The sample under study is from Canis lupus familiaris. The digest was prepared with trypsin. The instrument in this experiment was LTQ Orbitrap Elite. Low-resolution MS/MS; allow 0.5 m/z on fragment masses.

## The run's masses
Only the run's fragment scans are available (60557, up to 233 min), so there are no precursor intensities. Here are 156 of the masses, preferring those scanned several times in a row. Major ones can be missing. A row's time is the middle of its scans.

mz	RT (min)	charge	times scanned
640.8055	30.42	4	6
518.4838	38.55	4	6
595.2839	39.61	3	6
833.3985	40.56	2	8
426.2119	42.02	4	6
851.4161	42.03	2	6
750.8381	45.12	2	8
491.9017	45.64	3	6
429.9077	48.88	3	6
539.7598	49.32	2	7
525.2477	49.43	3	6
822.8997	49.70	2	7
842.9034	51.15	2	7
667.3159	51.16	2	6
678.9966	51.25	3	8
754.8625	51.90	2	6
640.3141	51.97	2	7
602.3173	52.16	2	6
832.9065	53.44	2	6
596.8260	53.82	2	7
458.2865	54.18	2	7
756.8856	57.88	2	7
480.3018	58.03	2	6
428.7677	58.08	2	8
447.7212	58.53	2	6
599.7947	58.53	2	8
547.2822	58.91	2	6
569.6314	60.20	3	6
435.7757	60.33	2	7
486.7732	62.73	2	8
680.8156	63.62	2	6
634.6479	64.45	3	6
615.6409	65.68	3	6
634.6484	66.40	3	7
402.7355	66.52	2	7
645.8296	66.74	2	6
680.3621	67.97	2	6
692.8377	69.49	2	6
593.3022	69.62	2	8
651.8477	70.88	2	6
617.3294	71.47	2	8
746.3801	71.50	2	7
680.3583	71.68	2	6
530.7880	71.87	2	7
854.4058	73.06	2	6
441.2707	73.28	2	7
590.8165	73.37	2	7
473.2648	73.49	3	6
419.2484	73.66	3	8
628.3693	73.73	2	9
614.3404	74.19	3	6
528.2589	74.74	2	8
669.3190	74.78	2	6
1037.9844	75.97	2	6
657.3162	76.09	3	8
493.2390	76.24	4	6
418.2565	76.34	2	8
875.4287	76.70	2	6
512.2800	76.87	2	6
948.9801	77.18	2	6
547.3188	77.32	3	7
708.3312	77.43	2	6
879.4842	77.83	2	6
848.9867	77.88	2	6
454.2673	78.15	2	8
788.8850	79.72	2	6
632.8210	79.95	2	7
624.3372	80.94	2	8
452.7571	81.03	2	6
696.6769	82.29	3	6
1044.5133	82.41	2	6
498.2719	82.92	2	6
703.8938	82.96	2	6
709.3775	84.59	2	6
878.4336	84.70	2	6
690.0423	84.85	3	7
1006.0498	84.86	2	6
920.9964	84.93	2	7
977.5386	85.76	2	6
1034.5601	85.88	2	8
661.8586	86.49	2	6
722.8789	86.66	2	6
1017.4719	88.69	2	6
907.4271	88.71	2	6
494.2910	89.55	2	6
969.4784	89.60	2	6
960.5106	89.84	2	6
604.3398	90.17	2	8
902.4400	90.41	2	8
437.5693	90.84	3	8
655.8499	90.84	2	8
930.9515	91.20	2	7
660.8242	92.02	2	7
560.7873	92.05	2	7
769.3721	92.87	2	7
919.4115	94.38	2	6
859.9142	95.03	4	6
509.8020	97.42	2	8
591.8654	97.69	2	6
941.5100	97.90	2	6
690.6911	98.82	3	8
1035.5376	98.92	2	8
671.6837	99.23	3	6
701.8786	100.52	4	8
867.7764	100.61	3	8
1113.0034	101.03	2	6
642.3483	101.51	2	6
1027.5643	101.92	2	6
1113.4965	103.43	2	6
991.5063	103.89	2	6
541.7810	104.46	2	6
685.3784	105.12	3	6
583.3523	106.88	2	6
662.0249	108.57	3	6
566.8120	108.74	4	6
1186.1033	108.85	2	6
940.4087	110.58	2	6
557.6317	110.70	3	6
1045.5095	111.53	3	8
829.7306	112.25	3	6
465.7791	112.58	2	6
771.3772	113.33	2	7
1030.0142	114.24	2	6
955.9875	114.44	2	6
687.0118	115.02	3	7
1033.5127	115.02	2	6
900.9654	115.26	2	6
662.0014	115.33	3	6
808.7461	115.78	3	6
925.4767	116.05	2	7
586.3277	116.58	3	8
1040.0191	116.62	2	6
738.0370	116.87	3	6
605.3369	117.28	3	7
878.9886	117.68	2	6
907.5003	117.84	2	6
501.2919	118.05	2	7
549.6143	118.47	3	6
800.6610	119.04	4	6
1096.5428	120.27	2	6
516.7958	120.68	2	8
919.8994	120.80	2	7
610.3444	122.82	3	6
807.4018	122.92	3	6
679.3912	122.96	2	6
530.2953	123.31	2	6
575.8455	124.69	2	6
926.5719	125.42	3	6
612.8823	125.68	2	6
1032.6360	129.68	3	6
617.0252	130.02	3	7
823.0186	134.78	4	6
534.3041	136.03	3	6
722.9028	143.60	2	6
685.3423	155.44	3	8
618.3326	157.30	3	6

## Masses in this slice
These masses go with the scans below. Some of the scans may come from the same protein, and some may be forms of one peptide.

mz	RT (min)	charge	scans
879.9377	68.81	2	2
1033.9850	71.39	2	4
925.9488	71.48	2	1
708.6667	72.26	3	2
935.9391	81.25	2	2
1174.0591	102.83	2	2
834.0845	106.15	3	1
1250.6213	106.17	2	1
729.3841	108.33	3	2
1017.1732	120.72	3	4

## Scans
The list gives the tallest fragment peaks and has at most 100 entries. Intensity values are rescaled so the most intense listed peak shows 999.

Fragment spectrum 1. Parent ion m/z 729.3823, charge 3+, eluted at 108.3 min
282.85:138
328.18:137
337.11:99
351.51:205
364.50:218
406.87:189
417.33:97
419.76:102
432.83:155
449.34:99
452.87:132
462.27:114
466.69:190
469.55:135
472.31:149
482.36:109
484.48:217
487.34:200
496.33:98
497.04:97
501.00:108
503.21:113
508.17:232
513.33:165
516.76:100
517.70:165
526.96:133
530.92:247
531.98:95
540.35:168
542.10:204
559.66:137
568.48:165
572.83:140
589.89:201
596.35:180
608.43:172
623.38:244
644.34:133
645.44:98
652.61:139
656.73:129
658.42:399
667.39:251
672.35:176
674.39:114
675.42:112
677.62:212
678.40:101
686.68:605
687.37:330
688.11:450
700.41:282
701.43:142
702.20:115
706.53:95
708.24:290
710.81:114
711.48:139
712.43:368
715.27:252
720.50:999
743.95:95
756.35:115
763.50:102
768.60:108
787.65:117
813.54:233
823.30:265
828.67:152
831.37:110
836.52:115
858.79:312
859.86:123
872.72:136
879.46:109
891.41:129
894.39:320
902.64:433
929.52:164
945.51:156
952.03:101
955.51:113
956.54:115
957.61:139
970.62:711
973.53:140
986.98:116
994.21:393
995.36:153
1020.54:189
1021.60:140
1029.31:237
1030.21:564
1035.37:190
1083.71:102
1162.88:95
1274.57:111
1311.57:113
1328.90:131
Match: KAEAAASALVDADADLEERLK
Certainty: 99%
Protein: Charged multivesicular body protein 2A (CHMP2A, A0A8C0R9T3)
Identified fragments: 674.39 [y5] | 787.65 [y6] | 902.64 [y7] | 973.53 [y8] | 1274.57 [y11] | 687.37 [y12^2] | 743.95 [y13^2] | 823.30 [y15^2] | 858.79 [y16^2] | 894.39 [y17^2] | 929.52 [y18^2] | 994.21 [y19^2] | 813.54 [b9] | 700.41 [b8 or b15^2] | 1020.54 [b20^2 or y20-H2O^2]

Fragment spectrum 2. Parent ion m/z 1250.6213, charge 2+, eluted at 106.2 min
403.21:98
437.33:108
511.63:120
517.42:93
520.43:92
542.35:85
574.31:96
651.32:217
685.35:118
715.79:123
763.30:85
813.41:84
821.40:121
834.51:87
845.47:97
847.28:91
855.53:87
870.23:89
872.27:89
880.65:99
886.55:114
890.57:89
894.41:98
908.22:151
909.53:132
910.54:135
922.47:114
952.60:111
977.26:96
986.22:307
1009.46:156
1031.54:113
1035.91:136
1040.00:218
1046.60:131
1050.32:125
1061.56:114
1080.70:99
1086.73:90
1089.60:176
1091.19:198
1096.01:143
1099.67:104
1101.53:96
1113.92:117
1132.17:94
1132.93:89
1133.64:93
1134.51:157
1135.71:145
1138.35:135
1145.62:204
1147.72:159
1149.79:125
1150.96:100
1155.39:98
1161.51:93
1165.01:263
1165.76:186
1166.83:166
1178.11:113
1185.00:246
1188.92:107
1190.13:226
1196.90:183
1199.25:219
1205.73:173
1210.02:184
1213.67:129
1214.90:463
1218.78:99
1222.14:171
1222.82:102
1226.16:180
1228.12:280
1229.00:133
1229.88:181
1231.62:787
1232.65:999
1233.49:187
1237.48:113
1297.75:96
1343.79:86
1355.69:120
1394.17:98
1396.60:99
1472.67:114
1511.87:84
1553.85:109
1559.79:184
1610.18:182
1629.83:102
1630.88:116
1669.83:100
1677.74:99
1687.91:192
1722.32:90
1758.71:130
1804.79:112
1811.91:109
Match: AAQEAVTAAGASAQQVVDQATEAGQK
Certainty: 90%
Protein: Adiposis regulatory factor (ADIRF, A0A8C0R9M3)
Identified fragments: 403.21 [y4] | 1046.60 [y10] | 1145.62 [y11] | 1472.67 [y14] | 1559.79 [y15] | 1630.88 [y16] | 1687.91 [y17] | 1758.71 [y18] | 1214.90 [y25^2] | 813.41 [b9] | 1099.67 [b13] | 1355.69 [b15] | 1553.85 [b17] | 542.35 [a6]

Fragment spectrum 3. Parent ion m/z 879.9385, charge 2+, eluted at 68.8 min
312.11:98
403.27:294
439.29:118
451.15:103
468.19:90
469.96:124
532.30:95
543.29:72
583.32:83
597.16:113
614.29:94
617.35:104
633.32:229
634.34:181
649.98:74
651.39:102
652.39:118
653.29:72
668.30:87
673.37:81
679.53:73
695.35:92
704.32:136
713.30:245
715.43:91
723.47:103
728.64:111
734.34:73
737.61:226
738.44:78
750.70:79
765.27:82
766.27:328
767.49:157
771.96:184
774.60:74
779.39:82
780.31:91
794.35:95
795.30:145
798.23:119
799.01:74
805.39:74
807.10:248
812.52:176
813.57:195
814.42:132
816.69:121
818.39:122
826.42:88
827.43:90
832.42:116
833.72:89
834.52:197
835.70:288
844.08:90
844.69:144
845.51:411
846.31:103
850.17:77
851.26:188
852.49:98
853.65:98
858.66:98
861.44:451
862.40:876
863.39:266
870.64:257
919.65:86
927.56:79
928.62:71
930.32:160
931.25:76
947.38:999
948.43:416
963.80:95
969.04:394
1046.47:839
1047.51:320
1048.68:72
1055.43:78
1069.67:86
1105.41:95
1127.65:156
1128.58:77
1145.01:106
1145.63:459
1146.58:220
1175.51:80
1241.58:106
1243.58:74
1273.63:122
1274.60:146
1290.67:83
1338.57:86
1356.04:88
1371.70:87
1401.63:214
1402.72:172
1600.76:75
Relative to scan 2, the neutral mass is about 741.37 Da lighter. Shared peaks include that scan's y4, y10 and y11. Shifted by that mass: scan 2's b15 to 614.29 (b7 here), b17 to 812.52 (b9 here).
Match: AGASAQQVVDQATEAGQK
Certainty: 99%
Protein: Adiposis regulatory factor (ADIRF, A0A8C0R9M3)
Identified fragments: 403.27 [y4] | 532.30 [y5] | 633.32 [y6] | 704.32 [y7] | 832.42 [y8] | 947.38 [y9] | 1046.47 [y10] | 1145.63 [y11] | 1273.63 [y12] | 1401.63 [y13] | 780.31 [y15^2] | 614.29 [b7] | 713.30 [b8] | 812.52 [b9] | 927.56 [b10] | 1055.43 [b11] | 468.19 [b6-H2O] | 597.16 [b7-NH3] | 695.35 [b8-H2O] | 794.35 [b9-H2O] | 795.30 [b9-NH3] | 1338.57 [b14-H2O] | 948.43 [y9 13C] | 1047.51 [y10 13C] | 1146.58 [y11 13C] | 1402.72 [y13 13C]

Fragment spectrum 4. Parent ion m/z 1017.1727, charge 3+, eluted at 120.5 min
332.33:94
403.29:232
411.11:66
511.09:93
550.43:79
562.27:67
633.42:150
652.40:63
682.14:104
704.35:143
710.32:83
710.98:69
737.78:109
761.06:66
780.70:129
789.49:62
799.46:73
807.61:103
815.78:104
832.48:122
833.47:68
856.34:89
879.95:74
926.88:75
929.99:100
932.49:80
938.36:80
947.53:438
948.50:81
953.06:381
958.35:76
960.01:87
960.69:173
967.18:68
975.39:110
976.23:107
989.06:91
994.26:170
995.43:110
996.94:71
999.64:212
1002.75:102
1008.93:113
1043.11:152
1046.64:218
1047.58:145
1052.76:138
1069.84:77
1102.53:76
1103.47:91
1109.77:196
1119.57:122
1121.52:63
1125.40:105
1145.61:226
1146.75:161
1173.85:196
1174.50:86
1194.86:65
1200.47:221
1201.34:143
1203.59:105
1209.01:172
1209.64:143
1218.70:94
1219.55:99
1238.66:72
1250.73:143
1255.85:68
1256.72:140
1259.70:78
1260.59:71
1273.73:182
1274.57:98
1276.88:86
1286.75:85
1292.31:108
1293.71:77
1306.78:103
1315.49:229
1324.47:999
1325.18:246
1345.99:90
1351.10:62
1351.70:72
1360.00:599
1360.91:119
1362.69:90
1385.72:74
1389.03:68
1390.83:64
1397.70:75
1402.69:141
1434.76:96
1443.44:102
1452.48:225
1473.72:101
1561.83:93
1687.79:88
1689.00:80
Compared with scan 2, this peptide measures about 549.27 Da heavier. The peaks in common include that scan's y4, y10, y11 and y17. Moved by the same mass: scan 2's b9 to 1362.69 (b14 here).
Match: QHVQGAAQEAVTAAGASAQQVVDQATEAGQK
Certainty: 99%
Protein: Adiposis regulatory factor (ADIRF, A0A8C0R9M3)
Identified fragments: 332.33 [y3] | 403.29 [y4] | 633.42 [y6] | 704.35 [y7] | 832.48 [y8] | 947.53 [y9] | 1046.64 [y10] | 1145.61 [y11] | 1273.73 [y12] | 1687.79 [y17] | 550.43 [b5] | 511.09 [b10^2] | 1119.57 [b11] | 1362.69 [b14] | 682.14 [b14^2] | 710.32 [b15^2] | 789.49 [b17^2] | 953.06 [b20^2] | 1002.75 [b21^2] | 1109.77 [b23^2] | 1173.85 [b24^2] | 1259.70 [b26^2] | 1324.47 [b27^2] | 1360.00 [b28^2] | 1256.72 [y12-NH3] | 932.49 [b9-NH3] | 1102.53 [b11-NH3] | 1443.44 [b30-H2O^2] | 780.70 [y15^2 or b17-H2O^2] | 1250.73 [y26^2 or b26-H2O^2] | 1452.48 [b30^2 or y30-H2O^2] | 833.47 [y8 13C] | 948.50 [y9 13C] | 1047.58 [y10 13C] | 1146.75 [y11 13C] | 1274.57 [y12 13C]

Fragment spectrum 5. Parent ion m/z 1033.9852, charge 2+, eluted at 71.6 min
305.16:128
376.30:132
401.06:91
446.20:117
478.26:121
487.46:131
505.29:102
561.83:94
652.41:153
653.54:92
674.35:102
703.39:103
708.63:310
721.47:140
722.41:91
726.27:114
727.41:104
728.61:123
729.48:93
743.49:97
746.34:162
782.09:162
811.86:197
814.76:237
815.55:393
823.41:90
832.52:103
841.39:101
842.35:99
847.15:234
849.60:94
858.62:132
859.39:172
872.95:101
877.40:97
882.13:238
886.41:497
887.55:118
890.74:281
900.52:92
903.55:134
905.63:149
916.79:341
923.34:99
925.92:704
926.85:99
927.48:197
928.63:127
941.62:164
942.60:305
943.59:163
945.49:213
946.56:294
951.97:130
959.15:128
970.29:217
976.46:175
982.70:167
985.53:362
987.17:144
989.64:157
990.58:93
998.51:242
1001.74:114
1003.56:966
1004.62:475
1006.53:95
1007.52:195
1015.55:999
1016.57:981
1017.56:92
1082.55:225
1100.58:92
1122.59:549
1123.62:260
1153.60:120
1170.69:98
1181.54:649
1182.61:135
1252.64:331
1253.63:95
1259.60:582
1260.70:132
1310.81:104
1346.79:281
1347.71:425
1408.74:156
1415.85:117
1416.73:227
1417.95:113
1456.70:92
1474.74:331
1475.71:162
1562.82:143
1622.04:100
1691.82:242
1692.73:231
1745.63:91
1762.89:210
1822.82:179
Match: SEASAFGASHHVAYFEASAK
Certainty: 99%
Protein: RAS related (RRAS, A0A8C0SVX7)
Identified fragments: 305.16 [y3] | 376.30 [y4] | 505.29 [y5] | 652.41 [y6] | 815.55 [y7] | 886.41 [y8] | 985.53 [y9] | 1122.59 [y10] | 561.83 [y10^2] | 1259.60 [y11] | 1346.79 [y12] | 1474.74 [y14] | 847.15 [y16^2] | 925.92 [y18^2] | 446.20 [b5] | 721.47 [b8] | 945.49 [b10] | 1082.55 [b11] | 1181.54 [b12] | 1252.64 [b13] | 1562.82 [b15] | 1691.82 [b16] | 1456.70 [y14-H2O] | 703.39 [b8-H2O] | 927.48 [b10-H2O] | 1153.60 [a12] | 1762.89 [b17 or y17-NH3] | 887.55 [y8 13C] | 928.63 [b10-H2O 13C] | 1123.62 [y10 13C] | 1182.61 [b12 13C] | 1253.63 [b13 13C] | 1260.70 [y11 13C] | 1475.71 [y14 13C] | 1692.73 [b16 13C]

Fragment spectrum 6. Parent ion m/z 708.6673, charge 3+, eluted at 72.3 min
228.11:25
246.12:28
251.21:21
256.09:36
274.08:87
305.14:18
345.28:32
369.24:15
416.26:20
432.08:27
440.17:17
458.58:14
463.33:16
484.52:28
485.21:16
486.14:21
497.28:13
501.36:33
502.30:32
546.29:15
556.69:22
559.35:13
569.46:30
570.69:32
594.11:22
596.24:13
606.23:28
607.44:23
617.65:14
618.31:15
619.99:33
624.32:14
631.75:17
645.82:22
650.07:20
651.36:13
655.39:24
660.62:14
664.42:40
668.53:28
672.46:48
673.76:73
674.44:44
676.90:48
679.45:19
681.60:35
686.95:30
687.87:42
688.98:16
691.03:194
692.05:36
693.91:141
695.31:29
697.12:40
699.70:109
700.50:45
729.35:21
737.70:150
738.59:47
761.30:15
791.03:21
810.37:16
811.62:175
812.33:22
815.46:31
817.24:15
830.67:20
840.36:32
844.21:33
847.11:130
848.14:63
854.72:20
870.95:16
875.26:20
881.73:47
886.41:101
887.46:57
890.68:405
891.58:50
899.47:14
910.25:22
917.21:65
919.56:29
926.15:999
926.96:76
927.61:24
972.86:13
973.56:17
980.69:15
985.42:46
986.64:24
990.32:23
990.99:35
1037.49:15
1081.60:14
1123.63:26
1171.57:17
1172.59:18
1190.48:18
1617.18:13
Relative to scan 5, this peptide measures about 57.02 Da heavier. Recurring here: scan 5's y7, y8, y9, y16^2 and y18^2.
Match: [Carbamidomethyl]-SEASAFGASHHVAYFEASAK
Certainty: 65%
Runners-up: SE[Carbamidomethyl]ASAFGASHHVAYFEASAK - 15%
Protein: RAS related (RRAS, A0A8C0SVX7), if the peptide is right
Identified fragments for the first candidate: 815.46 [y7] | 886.41 [y8] | 985.42 [y9] | 673.76 [y12^2] | 737.70 [y14^2] | 811.62 [y15^2] | 847.11 [y16^2] | 890.68 [y17^2] | 926.15 [y18^2] | 274.08 [b2] | 345.28 [b3] | 432.08 [b4] | 619.99 [b12^2] | 655.39 [b13^2] | 256.09 [b2-H2O] | 246.12 [a2] | 887.46 [y8 13C]

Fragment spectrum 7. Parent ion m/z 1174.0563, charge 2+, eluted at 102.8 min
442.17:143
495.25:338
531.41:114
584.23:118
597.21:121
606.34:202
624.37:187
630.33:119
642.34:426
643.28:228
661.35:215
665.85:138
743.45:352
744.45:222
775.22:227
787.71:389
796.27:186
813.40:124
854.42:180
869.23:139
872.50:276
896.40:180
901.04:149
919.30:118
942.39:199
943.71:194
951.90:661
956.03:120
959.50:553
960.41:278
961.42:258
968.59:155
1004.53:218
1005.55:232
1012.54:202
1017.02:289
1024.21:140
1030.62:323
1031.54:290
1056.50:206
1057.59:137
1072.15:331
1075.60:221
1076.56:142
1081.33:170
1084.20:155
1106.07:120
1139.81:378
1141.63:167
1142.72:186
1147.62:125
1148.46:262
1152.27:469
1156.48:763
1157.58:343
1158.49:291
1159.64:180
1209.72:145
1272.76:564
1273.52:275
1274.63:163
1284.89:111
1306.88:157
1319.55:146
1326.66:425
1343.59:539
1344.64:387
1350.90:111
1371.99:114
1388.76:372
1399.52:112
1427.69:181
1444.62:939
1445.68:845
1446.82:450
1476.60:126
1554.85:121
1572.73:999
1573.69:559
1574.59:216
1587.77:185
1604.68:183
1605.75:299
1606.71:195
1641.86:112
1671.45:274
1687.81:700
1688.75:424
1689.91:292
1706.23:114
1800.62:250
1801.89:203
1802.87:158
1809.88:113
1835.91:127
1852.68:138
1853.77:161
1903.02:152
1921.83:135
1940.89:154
Match: STQETIDKTANQASETFSGFGK
Certainty: 99%
Protein: Adiposis regulatory factor (ADIRF, A0A8C0R9M3)
Identified fragments: 495.25 [y5] | 642.34 [y6] | 743.45 [y7] | 872.50 [y8] | 959.50 [y9] | 1030.62 [y10] | 1272.76 [y12] | 1343.59 [y13] | 1444.62 [y14] | 1572.73 [y15] | 1687.81 [y16] | 901.04 [y17^2] | 951.90 [y18^2] | 775.22 [b7] | 1004.53 [b9] | 1075.60 [b10] | 1388.76 [b13] | 1604.68 [b15] | 624.37 [y6-H2O] | 854.42 [y8-H2O] | 942.39 [y9-NH3] | 1012.54 [y10-H2O] | 1326.66 [y13-NH3] | 1427.69 [y14-NH3] | 1587.77 [b15-NH3] | 1835.91 [b17-NH3] | 1921.83 [b18-H2O] | 744.45 [y7 13C] | 960.41 [y9 13C] | 1076.56 [b10 13C] | 1344.64 [y13 13C] | 1445.68 [y14 13C] | 1573.69 [y15 13C] | 1688.75 [y16 13C]

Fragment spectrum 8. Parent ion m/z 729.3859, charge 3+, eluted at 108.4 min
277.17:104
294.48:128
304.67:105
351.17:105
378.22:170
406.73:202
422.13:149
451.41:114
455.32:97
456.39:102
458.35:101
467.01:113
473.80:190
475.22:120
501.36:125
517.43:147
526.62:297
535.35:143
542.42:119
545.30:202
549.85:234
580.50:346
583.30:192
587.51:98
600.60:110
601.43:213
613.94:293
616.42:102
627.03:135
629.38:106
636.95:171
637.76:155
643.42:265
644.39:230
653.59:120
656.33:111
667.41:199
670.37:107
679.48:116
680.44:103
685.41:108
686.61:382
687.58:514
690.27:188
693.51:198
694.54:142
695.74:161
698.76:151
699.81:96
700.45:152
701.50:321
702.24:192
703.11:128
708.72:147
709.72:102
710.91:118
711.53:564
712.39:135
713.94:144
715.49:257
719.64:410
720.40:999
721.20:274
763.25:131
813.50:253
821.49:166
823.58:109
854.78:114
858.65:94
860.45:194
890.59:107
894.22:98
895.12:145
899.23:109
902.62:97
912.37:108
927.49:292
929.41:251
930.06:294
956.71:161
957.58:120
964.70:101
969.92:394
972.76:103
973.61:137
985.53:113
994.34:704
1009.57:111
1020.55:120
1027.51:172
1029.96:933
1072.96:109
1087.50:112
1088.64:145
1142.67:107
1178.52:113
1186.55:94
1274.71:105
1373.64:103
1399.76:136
Same precursor as scan 1 and at about the same time. Recurring here: that scan's y7, y8, y11, y12^2, y16^2, y17^2, y18^2 and y19^2.
Match: KAEAAASALVDADADLEERLK
Certainty: 99%
Protein: Charged multivesicular body protein 2A (CHMP2A, A0A8C0R9T3)
Identified fragments: 545.30 [y4] | 902.62 [y7] | 973.61 [y8] | 1088.64 [y9] | 580.50 [y10^2] | 1274.71 [y11] | 1373.64 [y12] | 687.58 [y12^2] | 858.65 [y16^2] | 894.22 [y17^2] | 929.41 [y18^2] | 994.34 [y19^2] | 1029.96 [y20^2] | 542.42 [b6] | 629.38 [b7] | 813.50 [b9] | 912.37 [b10] | 1027.51 [b11] | 549.85 [b12^2] | 1399.76 [b15] | 821.49 [b17^2] | 700.45 [b8 or b15^2] | 1020.55 [b20^2 or y20-H2O^2]

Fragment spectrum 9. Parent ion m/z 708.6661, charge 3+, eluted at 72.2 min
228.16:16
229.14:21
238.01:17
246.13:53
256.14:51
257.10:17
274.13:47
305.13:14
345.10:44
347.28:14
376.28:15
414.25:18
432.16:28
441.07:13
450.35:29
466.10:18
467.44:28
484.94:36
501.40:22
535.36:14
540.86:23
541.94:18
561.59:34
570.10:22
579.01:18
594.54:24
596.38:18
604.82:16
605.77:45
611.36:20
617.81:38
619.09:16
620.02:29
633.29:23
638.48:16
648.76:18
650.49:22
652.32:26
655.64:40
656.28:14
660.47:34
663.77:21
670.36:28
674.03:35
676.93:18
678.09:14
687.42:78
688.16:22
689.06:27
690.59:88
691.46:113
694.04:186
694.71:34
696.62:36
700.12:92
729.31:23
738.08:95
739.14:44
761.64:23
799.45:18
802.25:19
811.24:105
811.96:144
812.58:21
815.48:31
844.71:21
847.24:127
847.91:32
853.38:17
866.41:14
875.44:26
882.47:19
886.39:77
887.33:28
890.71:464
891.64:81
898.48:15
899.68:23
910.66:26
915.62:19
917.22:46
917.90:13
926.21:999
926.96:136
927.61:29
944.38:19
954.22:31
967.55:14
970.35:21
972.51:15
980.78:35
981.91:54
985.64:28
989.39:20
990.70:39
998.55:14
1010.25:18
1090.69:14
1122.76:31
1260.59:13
Compared with scan 5, the neutral mass is about 57.02 Da heavier. Shared peaks include scan 5's y6, y7, y8, y9 and y18^2.
Match: [Carbamidomethyl]-SEASAFGASHHVAYFEASAK
Certainty: 70%
Runners-up: SE[Carbamidomethyl]ASAFGASHHVAYFEASAK - 15%
Protein: RAS related (RRAS, A0A8C0SVX7)
Identified fragments for the first candidate: 652.32 [y6] | 815.48 [y7] | 886.39 [y8] | 985.64 [y9] | 674.03 [y12^2] | 738.08 [y14^2] | 811.24 [y15^2] | 890.71 [y17^2] | 926.21 [y18^2] | 274.13 [b2] | 345.10 [b3] | 432.16 [b4] | 256.14 [b2-H2O] | 246.13 [a2] | 847.24 [b9-H2O or y16^2] | 887.33 [y8 13C]

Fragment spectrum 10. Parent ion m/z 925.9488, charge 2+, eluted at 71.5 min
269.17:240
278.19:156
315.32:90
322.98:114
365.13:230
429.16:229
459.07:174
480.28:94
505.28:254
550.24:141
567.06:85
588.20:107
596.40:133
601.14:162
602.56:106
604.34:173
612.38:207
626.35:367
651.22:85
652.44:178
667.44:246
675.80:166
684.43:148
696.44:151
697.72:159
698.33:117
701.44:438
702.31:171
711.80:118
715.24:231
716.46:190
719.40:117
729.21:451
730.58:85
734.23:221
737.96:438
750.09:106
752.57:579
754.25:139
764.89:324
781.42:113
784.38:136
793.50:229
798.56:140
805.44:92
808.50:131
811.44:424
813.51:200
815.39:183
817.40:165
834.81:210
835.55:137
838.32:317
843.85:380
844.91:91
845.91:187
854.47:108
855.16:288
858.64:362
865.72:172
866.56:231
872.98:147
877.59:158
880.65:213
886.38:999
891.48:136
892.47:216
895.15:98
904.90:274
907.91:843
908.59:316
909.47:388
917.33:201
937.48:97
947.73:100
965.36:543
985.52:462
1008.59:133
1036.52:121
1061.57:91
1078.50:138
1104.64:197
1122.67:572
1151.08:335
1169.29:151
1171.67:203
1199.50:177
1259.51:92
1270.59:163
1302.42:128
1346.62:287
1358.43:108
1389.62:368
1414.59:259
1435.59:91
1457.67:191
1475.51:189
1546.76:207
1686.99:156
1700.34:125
Against scan 5, the neutral mass is about 216.07 Da lighter. The peaks in common include scan 5's y6, y7, y8, y9, y10 and y11. Moved by the same mass: that scan's b10 to 729.21 (b8 here), b12 to 965.36 (b10 here), b13 to 1036.52 (b11 here).
Match: ASAFGASHHVAYFEASAK
Certainty: 99%
Protein: RAS related (RRAS, A0A8C0SVX7)
Identified fragments: 652.44 [y6] | 815.39 [y7] | 886.38 [y8] | 985.52 [y9] | 1122.67 [y10] | 1259.51 [y11] | 737.96 [y14^2] | 811.44 [y15^2] | 729.21 [b8] | 965.36 [b10] | 1036.52 [b11] | 1199.50 [b12] | 1546.76 [b15] | 937.48 [a10] | 505.28 [y5 or b6] | 1346.62 [y12 or b13] | 1457.67 [b14-H2O or y14-NH3]

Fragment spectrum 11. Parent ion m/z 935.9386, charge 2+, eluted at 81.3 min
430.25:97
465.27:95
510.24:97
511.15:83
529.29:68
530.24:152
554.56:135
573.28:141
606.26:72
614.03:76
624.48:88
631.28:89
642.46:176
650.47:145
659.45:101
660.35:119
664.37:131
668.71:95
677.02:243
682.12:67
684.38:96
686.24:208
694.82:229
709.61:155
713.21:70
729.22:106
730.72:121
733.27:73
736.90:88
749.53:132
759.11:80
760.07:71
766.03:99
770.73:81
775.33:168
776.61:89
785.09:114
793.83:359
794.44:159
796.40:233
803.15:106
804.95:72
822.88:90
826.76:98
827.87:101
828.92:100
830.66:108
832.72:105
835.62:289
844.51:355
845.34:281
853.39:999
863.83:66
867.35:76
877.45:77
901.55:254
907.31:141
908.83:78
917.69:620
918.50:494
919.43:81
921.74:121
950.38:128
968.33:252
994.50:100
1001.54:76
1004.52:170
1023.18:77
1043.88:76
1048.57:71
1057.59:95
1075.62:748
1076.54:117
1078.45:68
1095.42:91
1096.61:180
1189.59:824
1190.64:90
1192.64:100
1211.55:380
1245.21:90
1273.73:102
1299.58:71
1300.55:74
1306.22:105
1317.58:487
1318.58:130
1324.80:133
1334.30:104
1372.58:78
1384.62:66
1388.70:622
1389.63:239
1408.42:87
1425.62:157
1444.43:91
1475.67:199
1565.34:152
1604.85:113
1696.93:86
Compared with scan 7, the neutral mass is about 476.24 Da lighter. Shared peaks include that scan's b7, b9, b10, b13 and b15. Moved by the same mass: scan 7's y12 to 796.40 (y7 here), y13 to 867.35 (y8 here), y14 to 968.33 (y9 here), y15 to 1096.61 (y10 here), y16 to 1211.55 (y11 here).
Match: STQETIDKTANQASETF
Certainty: 99%
Protein: Adiposis regulatory factor (ADIRF, A0A8C0R9M3)
Identified fragments: 796.40 [y7] | 867.35 [y8] | 968.33 [y9] | 1096.61 [y10] | 1211.55 [y11] | 606.26 [y11^2] | 1324.80 [y12] | 1425.62 [y13] | 660.35 [b6] | 775.33 [b7] | 1004.52 [b9] | 1075.62 [b10] | 1189.59 [b11] | 1317.58 [b12] | 1388.70 [b13] | 1475.67 [b14] | 1604.85 [b15] | 853.39 [b16^2] | 1078.45 [y10-H2O] | 529.29 [b5-H2O] | 530.24 [b5-NH3] | 1057.59 [b10-H2O] | 1299.58 [b12-H2O] | 1300.55 [b12-NH3] | 1076.54 [b10 13C] | 1190.64 [b11 13C] | 1318.58 [b12 13C] | 1389.63 [b13 13C]

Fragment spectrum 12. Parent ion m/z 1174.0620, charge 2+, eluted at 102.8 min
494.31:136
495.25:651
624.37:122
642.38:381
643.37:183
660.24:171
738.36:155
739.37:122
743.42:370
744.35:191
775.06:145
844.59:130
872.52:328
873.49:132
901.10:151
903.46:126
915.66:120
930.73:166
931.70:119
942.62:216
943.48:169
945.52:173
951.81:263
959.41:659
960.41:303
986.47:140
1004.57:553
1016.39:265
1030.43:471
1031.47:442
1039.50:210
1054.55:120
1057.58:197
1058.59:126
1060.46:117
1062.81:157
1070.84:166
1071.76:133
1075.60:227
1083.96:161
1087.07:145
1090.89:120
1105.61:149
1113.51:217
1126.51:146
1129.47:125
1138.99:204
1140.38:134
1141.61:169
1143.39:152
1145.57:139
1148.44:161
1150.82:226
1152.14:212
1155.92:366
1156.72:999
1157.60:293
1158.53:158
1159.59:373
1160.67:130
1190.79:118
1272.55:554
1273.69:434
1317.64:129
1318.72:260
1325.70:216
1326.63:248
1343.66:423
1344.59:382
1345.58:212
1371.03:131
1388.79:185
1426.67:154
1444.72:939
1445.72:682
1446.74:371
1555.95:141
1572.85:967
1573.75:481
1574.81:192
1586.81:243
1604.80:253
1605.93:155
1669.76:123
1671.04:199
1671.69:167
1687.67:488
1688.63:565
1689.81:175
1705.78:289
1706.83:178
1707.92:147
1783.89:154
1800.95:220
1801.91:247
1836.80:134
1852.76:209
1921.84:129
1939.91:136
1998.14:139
Same precursor as scan 7 and at about the same time. Recurring here: that scan's y9, y10, y12, y13, y14, y15, y16 and y17^2.
Match: STQETIDKTANQASETFSGFGK
Certainty: 99%
Protein: Adiposis regulatory factor (ADIRF, A0A8C0R9M3)
Identified fragments: 495.25 [y5] | 642.38 [y6] | 743.42 [y7] | 872.52 [y8] | 959.41 [y9] | 1030.43 [y10] | 1158.53 [y11] | 1272.55 [y12] | 1343.66 [y13] | 1444.72 [y14] | 1572.85 [y15] | 1687.67 [y16] | 1800.95 [y17] | 901.10 [y17^2] | 660.24 [b6] | 903.46 [b8] | 1004.57 [b9] | 1075.60 [b10] | 1317.64 [b12] | 1388.79 [b13] | 1604.80 [b15] | 1705.78 [b16] | 1852.76 [b17] | 1939.91 [b18] | 624.37 [y6-H2O] | 1326.63 [y13-NH3] | 1426.67 [y14-H2O] | 1783.89 [y17-NH3] | 986.47 [b9-H2O] | 1057.58 [b10-H2O] | 1586.81 [b15-H2O] | 1921.84 [b18-H2O] | 844.59 [y16^2 or b16-H2O^2] | 744.35 [y7 13C] | 873.49 [y8 13C] | 960.41 [y9 13C] | 1273.69 [y12 13C] | 1344.59 [y13 13C] | 1445.72 [y14 13C] | 1573.75 [y15 13C] | 1605.93 [b15 13C] | 1688.63 [y16 13C] | 1706.83 [b16 13C] | 1801.91 [y17 13C]

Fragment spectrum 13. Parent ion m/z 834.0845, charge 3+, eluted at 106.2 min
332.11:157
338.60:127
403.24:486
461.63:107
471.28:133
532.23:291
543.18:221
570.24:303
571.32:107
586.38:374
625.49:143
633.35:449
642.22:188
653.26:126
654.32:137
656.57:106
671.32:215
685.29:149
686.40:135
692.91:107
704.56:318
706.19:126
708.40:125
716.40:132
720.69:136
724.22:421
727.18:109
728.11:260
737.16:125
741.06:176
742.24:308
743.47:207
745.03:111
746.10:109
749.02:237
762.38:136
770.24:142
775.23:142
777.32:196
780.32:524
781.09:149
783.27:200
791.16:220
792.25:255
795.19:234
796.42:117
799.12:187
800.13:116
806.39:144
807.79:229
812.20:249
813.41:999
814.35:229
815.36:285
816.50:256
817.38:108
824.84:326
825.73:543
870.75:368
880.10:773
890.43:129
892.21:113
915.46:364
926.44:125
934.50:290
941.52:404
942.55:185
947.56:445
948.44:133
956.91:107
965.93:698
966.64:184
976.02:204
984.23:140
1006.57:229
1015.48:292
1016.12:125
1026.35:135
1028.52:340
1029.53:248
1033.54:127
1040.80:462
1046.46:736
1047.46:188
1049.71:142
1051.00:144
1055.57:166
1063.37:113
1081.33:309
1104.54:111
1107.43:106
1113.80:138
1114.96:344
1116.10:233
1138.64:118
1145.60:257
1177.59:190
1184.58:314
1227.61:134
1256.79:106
Same neutral mass as scan 2, in a different charge state and at about the same time. The peaks in common include that scan's b9, y4, y10 and y11.
Match: AAQEAVTAAGASAQQVVDQATEAGQK
Certainty: 99%
Protein: Adiposis regulatory factor (ADIRF, A0A8C0R9M3)
Identified fragments: 332.11 [y3] | 403.24 [y4] | 532.23 [y5] | 633.35 [y6] | 704.56 [y7] | 947.56 [y9] | 1046.46 [y10] | 1145.60 [y11] | 737.16 [y14^2] | 780.32 [y15^2] | 880.10 [y18^2] | 915.46 [y19^2] | 965.93 [y20^2] | 1015.48 [y21^2] | 1051.00 [y22^2] | 471.28 [b5] | 570.24 [b6] | 671.32 [b7] | 742.24 [b8] | 813.41 [b9] | 941.52 [b11] | 1028.52 [b12] | 1227.61 [b14] | 777.32 [b17^2] | 934.50 [b20^2] | 1049.71 [b22^2] | 1113.80 [b24^2] | 1177.59 [b25^2] | 654.32 [b7-NH3] | 1040.80 [b22-H2O^2] | 728.11 [b16^2 or y14-H2O^2] | 571.32 [b6 13C] | 814.35 [b9 13C] | 942.55 [b11 13C] | 948.44 [y9 13C] | 1029.53 [b12 13C] | 1047.46 [y10 13C]

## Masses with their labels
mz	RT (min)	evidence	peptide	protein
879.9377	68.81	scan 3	AGASAQQVVDQATEAGQK	ADIRF
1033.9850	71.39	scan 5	SEASAFGASHHVAYFEASAK	RRAS
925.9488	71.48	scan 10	ASAFGASHHVAYFEASAK	RRAS
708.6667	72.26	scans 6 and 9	[Carbamidomethyl]-SEASAFGASHHVAYFEASAK (site uncertain)	RRAS
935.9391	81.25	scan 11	STQETIDKTANQASETF	ADIRF
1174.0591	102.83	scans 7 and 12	STQETIDKTANQASETFSGFGK	ADIRF
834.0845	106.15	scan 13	AAQEAVTAAGASAQQVVDQATEAGQK	ADIRF
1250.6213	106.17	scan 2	AAQEAVTAAGASAQQVVDQATEAGQK	ADIRF
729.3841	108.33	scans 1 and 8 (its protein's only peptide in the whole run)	KAEAAASALVDADADLEERLK	CHMP2A (rests on one peptide)
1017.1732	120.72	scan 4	QHVQGAAQEAVTAAGASAQQVVDQATEAGQK	ADIRF

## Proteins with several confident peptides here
- Scans 2, 3, 4, 7, 11, 12 and 13: 5 peptides of Adiposis regulatory factor (ADIRF, A0A8C0R9M3). These scans cover residues 11-41 and 49-70 of its 76 residues.
- Scans 5, 9 and 10: 2 peptides of RAS related (RRAS, A0A8C0SVX7). These scans cover residues 155-174 of its 218 residues. Scan 6 may belong here too.